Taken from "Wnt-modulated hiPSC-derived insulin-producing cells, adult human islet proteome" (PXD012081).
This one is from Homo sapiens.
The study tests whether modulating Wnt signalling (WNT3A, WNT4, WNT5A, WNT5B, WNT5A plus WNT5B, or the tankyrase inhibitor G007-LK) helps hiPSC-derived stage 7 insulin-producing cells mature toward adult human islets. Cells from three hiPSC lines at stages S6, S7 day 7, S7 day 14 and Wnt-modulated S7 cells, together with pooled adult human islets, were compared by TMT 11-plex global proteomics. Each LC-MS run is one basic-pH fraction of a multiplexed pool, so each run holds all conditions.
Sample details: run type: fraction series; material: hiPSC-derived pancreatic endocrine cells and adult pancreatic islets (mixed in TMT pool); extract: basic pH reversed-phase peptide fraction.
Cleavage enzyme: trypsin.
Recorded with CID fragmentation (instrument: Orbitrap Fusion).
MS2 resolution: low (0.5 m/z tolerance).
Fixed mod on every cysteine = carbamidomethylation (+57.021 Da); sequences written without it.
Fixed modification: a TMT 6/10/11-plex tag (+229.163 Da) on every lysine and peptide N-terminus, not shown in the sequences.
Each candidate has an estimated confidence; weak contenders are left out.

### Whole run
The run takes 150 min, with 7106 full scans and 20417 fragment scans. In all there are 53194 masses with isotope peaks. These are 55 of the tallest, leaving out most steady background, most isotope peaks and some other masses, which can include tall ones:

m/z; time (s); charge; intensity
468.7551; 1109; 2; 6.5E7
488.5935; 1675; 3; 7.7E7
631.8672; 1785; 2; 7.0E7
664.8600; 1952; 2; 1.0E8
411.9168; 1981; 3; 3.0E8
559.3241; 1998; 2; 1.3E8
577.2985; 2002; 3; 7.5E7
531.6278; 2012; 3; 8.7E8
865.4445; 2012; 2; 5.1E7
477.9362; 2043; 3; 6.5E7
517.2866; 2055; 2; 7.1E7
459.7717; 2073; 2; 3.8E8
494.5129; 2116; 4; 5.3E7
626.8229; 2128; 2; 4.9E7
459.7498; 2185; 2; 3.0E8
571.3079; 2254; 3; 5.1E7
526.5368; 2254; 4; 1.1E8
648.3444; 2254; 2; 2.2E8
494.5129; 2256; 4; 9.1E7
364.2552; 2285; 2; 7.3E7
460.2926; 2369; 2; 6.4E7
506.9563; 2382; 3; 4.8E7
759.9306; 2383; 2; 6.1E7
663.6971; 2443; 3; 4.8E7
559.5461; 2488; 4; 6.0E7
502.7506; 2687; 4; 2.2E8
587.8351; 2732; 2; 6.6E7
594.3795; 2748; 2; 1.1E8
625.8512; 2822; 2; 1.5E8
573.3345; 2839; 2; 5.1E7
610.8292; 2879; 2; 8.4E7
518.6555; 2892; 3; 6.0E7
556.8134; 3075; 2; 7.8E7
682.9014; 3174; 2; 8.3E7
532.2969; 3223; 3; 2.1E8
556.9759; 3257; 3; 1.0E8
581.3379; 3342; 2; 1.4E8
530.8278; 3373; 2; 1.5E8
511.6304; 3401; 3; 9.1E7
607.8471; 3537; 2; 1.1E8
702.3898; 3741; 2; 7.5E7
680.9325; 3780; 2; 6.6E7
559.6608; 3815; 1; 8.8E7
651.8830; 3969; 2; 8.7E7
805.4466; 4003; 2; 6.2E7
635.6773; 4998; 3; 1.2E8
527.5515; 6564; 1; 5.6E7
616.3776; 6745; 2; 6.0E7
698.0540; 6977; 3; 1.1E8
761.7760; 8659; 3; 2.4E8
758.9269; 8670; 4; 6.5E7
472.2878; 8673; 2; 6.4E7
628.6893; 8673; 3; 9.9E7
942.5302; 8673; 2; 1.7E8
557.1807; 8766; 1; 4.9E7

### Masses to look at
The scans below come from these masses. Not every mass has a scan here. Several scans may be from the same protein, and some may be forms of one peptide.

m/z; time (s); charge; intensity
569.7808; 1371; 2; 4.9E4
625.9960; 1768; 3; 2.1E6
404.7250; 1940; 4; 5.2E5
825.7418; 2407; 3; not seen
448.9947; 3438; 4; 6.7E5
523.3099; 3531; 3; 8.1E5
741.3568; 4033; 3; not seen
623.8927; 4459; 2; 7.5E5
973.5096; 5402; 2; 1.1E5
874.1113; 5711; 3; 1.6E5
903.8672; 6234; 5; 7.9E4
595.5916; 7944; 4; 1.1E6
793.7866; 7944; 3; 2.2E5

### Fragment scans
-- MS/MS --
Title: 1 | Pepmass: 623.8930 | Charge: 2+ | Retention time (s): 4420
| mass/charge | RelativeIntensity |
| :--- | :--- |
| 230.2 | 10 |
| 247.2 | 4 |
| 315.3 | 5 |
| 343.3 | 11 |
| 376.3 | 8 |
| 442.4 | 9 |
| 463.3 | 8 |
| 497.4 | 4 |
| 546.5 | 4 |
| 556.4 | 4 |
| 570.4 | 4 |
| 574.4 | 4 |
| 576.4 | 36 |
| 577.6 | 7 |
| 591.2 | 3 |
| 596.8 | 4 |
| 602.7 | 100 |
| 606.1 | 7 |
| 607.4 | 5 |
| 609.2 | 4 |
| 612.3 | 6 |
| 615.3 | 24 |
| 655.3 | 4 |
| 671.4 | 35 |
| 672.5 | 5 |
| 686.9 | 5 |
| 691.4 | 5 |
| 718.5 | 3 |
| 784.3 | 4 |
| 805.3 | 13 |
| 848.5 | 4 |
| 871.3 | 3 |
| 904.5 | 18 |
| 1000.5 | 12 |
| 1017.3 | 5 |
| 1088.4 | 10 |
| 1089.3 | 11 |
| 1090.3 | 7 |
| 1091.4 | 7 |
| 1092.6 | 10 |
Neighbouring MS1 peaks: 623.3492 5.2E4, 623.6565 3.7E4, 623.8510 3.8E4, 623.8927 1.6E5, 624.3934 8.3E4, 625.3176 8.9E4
First choice: LVNDLSK
Certainty: very strong, 99%
Source protein: Brefeldin A-inhibited guanine nucleotide-exchange protein 1 (ARFGEF1, Q9Y6D6) (or a close relative)
Fragment assignments:
* 315.3 = a1
* 343.3 = b1
* 376.3 = y1
* 442.4 = b2
* 463.3 = y2
* 556.4 = b3
* 576.4 = y3
* 577.6 = y3 M+1
* 671.4 = b4
* 672.5 = b4 M+1
* 691.4 = y4
* 805.3 = y5
* 904.5 = y6

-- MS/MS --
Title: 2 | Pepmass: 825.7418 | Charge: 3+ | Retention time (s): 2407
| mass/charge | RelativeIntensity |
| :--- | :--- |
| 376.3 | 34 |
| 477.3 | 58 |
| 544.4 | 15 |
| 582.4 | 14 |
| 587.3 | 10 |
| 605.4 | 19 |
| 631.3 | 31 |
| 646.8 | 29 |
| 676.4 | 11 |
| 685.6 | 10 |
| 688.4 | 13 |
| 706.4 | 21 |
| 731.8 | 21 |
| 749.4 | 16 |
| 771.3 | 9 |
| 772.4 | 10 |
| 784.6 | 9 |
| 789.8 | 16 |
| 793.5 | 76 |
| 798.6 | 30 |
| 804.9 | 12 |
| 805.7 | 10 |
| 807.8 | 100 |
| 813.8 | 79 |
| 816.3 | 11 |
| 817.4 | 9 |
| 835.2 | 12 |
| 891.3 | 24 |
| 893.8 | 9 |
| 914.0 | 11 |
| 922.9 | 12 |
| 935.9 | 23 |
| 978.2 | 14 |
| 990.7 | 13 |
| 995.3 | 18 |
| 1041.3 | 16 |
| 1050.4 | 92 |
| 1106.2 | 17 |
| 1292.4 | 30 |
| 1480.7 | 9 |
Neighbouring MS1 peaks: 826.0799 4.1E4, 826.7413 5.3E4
First choice: QVSSPYSQGESTCETQTK
Certainty: very strong, 99%
Source protein: Junctional cadherin 5-associated protein (JCAD, Q9P266)
Fragment assignments:
* 376.3 = y1
* 477.3 = y2
* 544.4 = b3
* 582.4 = b9++
* 587.3 = y3-H2O
* 605.4 = y3
* 631.3 = b4
* 646.8 = b10++
* 676.4 = y10-H2O++
* 685.6 = y10++
* 688.4 = y4-H2O
* 706.4 = y4
* 731.8 = b12-H2O++
* 749.4 = y11++
* 835.2 = y5
* 891.3 = b6
* 914.0 = y14-H2O++
* 922.9 = y14++
* 935.9 = b15++
* 995.3 = y6
* 1041.3 = b17-H2O++
* 1050.4 = b17++
* 1292.4 = b10
* 1480.7 = b12

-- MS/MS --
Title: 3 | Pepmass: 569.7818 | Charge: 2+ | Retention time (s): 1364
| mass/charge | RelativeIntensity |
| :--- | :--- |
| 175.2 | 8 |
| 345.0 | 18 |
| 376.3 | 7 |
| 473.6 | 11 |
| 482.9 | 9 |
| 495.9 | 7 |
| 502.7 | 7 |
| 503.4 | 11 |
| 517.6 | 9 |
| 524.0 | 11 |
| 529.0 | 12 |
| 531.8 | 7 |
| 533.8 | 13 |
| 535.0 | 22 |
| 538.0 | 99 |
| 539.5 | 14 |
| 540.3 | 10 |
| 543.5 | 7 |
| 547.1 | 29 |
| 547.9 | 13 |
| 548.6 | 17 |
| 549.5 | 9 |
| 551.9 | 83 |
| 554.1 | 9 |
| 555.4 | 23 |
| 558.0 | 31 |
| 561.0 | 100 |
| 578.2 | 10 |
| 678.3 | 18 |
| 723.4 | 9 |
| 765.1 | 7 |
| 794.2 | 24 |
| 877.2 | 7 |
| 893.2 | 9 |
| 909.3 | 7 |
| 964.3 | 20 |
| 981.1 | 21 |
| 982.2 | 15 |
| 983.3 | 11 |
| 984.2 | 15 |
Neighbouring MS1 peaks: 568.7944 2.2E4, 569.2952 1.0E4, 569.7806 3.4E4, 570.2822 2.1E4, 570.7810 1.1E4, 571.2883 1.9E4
First choice: DAMMSQAR
Certainty: very strong, 99%
Source protein: Protein O-mannose kinase (POMK, Q9H5K3)
Fragment assignments:
* 175.2 = y1
* 345.0 = b1
* 547.1 = b3
* 547.9 = b3 M+1
* 561.0 = precursor-H2O++
* 678.3 = b4
* 765.1 = b5
* 794.2 = y7
* 893.2 = b6
* 964.3 = b7

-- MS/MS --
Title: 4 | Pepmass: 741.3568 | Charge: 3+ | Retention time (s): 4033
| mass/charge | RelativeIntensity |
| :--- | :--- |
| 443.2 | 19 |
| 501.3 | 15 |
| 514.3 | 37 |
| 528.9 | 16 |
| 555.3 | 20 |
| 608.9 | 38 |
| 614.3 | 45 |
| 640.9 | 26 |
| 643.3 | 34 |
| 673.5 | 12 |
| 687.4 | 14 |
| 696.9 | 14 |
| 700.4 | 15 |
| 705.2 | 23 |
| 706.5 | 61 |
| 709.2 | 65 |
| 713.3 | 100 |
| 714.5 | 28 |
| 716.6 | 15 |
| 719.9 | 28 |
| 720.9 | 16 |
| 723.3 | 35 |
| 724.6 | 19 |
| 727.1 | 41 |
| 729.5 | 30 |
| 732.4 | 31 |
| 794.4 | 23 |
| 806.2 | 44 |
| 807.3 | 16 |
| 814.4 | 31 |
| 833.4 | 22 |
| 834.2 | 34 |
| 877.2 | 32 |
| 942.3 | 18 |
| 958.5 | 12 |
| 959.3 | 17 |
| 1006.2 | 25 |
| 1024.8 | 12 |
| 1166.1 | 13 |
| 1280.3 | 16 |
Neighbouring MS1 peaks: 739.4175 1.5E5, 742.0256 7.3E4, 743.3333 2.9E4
First choice: AAELVTQNCEAYEAHMR
Certainty: very strong, 99%
Source protein: Selenocysteine lyase (SCLY, Q96I15)
Fragment assignments:
* 443.2 = y3
* 501.3 = b3
* 514.3 = y4
* 528.9 = b8++
* 608.9 = b9++
* 614.3 = b4
* 640.9 = y10++
* 643.3 = y5
* 673.5 = b10++
* 705.2 = y11++
* 709.2 = b11++
* 713.3 = b5
* 714.5 = b5 M+1
* 806.2 = y6
* 807.3 = y6 M+1
* 814.4 = b6
* 877.2 = y7
* 942.3 = b7
* 959.3 = b15++
* 1006.2 = y8
* 1024.8 = b16++
* 1280.3 = y10

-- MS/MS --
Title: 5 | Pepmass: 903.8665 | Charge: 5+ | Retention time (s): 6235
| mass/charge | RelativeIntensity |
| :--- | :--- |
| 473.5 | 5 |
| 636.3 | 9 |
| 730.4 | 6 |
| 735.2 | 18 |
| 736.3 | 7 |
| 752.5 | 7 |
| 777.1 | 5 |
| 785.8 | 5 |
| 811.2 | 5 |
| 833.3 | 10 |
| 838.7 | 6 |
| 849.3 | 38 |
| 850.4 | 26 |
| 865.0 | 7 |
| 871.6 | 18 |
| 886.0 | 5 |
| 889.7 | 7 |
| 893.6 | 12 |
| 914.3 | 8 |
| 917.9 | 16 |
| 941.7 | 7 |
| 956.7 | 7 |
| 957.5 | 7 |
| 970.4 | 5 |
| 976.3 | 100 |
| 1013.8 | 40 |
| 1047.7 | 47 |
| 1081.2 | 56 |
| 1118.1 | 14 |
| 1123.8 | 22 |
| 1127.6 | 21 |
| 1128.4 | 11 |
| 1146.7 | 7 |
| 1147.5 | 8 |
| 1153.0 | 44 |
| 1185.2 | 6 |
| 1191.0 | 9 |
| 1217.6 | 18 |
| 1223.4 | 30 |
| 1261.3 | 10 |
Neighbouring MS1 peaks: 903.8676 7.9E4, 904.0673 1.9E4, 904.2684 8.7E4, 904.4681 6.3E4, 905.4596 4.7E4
First choice: DQYVNPNSQTTLGQEKPSEQEMSEIKHPETINR
Certainty: very strong, 99%
Source protein: Brefeldin A-inhibited guanine nucleotide-exchange protein 1 (ARFGEF1, Q9Y6D6)
Fragment assignments:
* 636.3 = b3
* 735.2 = b4
* 736.3 = b4 M+1
* 849.3 = b5
* 850.4 = b5 M+1
* 914.3 = y19+++
* 956.7 = y20+++
* 1013.8 = y22+++
* 1081.2 = y24+++
* 1123.8 = y25+++
* 1127.6 = y17++
* 1147.5 = b8
* 1153.0 = y26+++

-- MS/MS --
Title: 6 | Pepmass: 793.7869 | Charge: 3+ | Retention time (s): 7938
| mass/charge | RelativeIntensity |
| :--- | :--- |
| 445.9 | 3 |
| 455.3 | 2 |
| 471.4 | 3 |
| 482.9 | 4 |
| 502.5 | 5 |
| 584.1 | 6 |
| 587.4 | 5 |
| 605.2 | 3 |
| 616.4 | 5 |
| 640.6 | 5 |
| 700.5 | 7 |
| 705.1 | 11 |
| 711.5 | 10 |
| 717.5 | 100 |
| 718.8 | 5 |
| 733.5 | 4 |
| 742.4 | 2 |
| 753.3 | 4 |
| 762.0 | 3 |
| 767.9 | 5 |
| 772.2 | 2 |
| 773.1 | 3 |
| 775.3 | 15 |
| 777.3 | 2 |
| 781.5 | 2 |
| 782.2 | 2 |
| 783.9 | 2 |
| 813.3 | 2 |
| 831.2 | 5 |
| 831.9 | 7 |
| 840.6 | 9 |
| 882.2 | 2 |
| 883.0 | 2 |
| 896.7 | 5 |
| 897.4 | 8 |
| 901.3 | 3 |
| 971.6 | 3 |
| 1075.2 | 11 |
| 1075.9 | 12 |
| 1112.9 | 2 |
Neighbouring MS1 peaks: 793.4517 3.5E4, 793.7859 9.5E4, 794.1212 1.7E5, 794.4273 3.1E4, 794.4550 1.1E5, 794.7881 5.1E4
First choice: ALSDHHIYLEGTLLKPN
Certainty: very strong, 99%
Source protein: Fructose-bisphosphate aldolase A (ALDOA, P04075)
Fragment assignments:
* 587.4 = y3
* 616.4 = b4
* 640.6 = b9++
* 700.5 = y4
* 705.1 = b10++
* 711.5 = b15-H2O+++
* 717.5 = b15+++
* 733.5 = b11++
* 753.3 = b5
* 775.3 = b12-H2O++ or b12-NH3++
* 840.6 = b13++
* 971.6 = y7
* 1075.9 = b15++

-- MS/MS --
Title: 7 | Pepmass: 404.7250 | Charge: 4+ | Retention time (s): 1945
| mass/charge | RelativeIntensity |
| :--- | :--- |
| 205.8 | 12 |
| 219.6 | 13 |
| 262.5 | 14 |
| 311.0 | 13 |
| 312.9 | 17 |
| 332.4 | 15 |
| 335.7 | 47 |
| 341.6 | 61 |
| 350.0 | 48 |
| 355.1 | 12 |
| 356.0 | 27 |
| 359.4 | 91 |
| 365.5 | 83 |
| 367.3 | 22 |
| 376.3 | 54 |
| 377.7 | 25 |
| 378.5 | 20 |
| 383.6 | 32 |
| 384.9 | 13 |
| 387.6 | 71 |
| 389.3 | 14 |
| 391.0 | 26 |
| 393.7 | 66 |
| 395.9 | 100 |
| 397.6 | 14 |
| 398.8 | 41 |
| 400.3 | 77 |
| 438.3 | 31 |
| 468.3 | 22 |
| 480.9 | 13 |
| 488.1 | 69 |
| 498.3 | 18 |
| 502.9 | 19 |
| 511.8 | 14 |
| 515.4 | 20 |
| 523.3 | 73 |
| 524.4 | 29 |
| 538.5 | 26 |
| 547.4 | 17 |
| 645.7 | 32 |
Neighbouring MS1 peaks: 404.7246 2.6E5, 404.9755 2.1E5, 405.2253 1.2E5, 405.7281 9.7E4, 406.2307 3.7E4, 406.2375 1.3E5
First choice: AHMQTHSAFK
Certainty: very strong, 98%
Source protein: Transcriptional repressor scratch 1 (SCRT1, Q9BWW7) (or a close relative)
Fragment assignments:
* 219.6 = b2++
* 350.0 = y7+++
* 365.5 = b8+++
* 376.3 = y1
* 393.7 = y8+++
* 438.3 = b2
* 468.3 = b6++
* 502.9 = b7-H2O++
* 511.8 = b7++
* 523.3 = y2
* 547.4 = b8++

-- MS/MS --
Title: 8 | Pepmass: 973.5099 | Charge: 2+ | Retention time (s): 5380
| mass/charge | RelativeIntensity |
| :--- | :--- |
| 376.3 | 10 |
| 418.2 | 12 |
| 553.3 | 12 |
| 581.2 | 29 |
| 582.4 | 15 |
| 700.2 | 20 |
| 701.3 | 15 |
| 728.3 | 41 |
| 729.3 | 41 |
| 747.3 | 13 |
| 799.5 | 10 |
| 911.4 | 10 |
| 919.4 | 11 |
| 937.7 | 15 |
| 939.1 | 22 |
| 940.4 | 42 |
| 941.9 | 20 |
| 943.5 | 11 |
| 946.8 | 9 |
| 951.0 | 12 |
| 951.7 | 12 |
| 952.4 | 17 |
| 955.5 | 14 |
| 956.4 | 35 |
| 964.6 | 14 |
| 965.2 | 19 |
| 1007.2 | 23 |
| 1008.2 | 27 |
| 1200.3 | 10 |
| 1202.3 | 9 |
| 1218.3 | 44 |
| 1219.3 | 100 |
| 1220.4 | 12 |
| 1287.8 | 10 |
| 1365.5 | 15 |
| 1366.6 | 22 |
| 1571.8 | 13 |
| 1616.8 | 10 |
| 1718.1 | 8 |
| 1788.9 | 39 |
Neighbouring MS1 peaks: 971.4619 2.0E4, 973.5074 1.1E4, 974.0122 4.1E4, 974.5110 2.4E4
First choice: TSYFPNPYNQEK
Certainty: very strong, 99%
Source protein: Secretogranin-2 (SCG2, P13521)
Fragment assignments:
* 376.3 = y1
* 418.2 = b2
* 553.3 = a3
* 581.2 = b3
* 582.4 = b3 M+1
* 700.2 = a4
* 728.3 = b4
* 747.3 = y4
* 939.1 = b6
* 964.6 = precursor-H2O++
* 1007.2 = y6
* 1200.3 = y8-H2O
* 1218.3 = y8
* 1365.5 = y9

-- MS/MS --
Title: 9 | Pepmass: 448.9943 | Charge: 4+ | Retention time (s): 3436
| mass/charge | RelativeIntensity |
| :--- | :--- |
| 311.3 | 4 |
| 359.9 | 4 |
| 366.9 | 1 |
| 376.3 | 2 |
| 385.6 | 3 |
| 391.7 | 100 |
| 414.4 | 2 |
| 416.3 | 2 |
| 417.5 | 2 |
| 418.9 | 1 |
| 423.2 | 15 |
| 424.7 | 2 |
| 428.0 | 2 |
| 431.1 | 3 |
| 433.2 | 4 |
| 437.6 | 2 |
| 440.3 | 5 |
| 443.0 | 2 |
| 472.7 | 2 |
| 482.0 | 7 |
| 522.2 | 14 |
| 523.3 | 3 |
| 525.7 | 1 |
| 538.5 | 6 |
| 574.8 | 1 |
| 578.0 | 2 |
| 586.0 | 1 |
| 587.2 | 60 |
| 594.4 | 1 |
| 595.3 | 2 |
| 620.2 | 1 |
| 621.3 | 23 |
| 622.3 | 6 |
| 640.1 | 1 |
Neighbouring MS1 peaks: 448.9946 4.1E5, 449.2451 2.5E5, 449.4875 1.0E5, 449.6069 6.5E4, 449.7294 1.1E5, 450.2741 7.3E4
First choice: YEVPLETPHVHSR
Certainty: very strong, 99%
Source protein: Lysosomal alpha-glucosidase (GAA, P10253)
Fragment assignments:
* 391.7 = y10+++
* 482.0 = y8++
* 522.2 = b2
* 523.3 = b2 M+1
* 538.5 = y9++
* 587.2 = y10++
* 621.3 = b3
* 622.3 = b3 M+1

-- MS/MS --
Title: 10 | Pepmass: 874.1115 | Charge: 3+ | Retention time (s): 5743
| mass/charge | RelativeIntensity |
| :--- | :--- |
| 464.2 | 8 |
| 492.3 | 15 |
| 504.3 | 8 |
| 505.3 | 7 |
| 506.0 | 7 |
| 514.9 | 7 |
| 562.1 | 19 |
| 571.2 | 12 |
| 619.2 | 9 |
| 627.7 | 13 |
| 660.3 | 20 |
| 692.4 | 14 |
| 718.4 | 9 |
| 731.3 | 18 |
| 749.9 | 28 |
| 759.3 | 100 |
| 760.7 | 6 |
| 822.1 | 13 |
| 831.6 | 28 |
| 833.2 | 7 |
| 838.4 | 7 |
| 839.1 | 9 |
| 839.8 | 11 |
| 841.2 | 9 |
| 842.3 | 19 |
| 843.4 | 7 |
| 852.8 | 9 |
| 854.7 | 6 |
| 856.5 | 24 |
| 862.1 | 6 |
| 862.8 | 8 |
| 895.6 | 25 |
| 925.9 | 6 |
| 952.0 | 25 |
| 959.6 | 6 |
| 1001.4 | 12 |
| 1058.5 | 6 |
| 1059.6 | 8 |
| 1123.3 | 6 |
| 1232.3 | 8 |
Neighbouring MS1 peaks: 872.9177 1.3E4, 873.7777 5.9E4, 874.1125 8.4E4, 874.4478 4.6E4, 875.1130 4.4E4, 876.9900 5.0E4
First choice: TATQ(+0.98)TGHTLLEDYQIVDNSQR
Certainty: moderate, 80%
Source protein: Spartin (SPART, Q8N0X7), if the peptide is right
Fragment assignments:
* 464.2 = b7++
* 504.3 = y4
* 514.9 = b8++
* 562.1 = y9++
* 571.2 = b9++
* 627.7 = b10++
* 692.4 = b11++
* 718.4 = y6
* 731.3 = y12-H2O++
* 749.9 = b12++
* 831.6 = b13++ or y7
* 838.4 = y14-H2O++
* 895.6 = b14++
* 952.0 = b15++
* 959.6 = y8
* 1001.4 = b16++

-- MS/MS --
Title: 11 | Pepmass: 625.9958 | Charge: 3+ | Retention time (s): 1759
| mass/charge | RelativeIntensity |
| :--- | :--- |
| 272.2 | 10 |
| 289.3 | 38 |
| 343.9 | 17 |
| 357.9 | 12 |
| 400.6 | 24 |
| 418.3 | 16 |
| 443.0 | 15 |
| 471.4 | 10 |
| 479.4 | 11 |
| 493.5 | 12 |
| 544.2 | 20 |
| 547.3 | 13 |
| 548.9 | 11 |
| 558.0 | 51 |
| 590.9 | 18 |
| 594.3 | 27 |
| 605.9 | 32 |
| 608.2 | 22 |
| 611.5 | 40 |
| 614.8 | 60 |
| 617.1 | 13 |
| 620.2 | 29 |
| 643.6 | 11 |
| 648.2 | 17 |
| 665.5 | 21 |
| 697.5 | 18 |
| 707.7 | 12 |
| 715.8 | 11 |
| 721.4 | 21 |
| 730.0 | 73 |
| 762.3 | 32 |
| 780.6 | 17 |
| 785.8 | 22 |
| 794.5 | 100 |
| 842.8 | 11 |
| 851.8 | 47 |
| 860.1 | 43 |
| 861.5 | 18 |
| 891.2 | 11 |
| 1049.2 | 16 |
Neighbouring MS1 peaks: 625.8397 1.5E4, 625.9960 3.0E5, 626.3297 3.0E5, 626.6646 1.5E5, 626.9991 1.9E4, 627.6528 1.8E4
First choice: RLQSIGTENTEENR
Certainty: very strong, 99%
Source protein: Fructose-bisphosphate aldolase A (ALDOA, P04075)
Fragment assignments:
* 289.3 = y2
* 357.9 = b4++
* 418.3 = y3
* 443.0 = b6++
* 471.4 = a2
* 493.5 = b7++
* 547.3 = y4
* 548.9 = b8-H2O++
* 558.0 = b8++
* 605.9 = b9-H2O++
* 614.8 = b9++
* 620.2 = precursor-H2O+++
* 648.2 = y5
* 665.5 = b10++
* 730.0 = b11++
* 762.3 = y6
* 794.5 = b12++
* 851.8 = b13++
* 891.2 = y7
* 1049.2 = y9

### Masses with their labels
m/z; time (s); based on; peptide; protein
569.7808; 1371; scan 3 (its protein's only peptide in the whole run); DAMMSQAR; POMK (rests on one peptide)
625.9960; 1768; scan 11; RLQSIGTENTEENR; ALDOA
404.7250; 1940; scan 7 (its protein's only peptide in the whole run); AHMQTHSAFK; SCRT1 (or a close relative) (rests on one peptide)
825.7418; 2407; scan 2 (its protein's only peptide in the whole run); QVSSPYSQGESTCETQTK; JCAD (rests on one peptide)
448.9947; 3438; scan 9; YEVPLETPHVHSR; GAA
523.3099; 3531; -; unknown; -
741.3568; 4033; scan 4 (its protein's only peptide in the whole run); AAELVTQNCEAYEAHMR; SCLY (rests on one peptide)
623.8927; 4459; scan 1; LVNDLSK; ARFGEF1 (or a close relative)
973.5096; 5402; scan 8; TSYFPNPYNQEK; SCG2
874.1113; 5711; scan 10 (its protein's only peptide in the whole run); TATQ(+0.98)TGHTLLEDYQIVDNSQR (uncertain); SPART, if the peptide is right (rests on one peptide)
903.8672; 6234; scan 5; DQYVNPNSQTTLGQEKPSEQEMSEIKHPETINR; ARFGEF1
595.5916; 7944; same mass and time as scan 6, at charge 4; ALSDHHIYLEGTLLKPN; ALDOA
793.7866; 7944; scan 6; ALSDHHIYLEGTLLKPN; ALDOA

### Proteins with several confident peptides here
- Scans 1 and 5: 2 peptides of Brefeldin A-inhibited guanine nucleotide-exchange protein 1 (ARFGEF1, Q9Y6D6). These scans cover residues 582-588 and 629-661 of its 1849 residues. 1 of the peptides could also come from a close relative.
- Scans 6 and 11: 2 peptides of Fructose-bisphosphate aldolase A (ALDOA, P04075). These scans cover residues 43-56 and 216-232 of its 364 residues.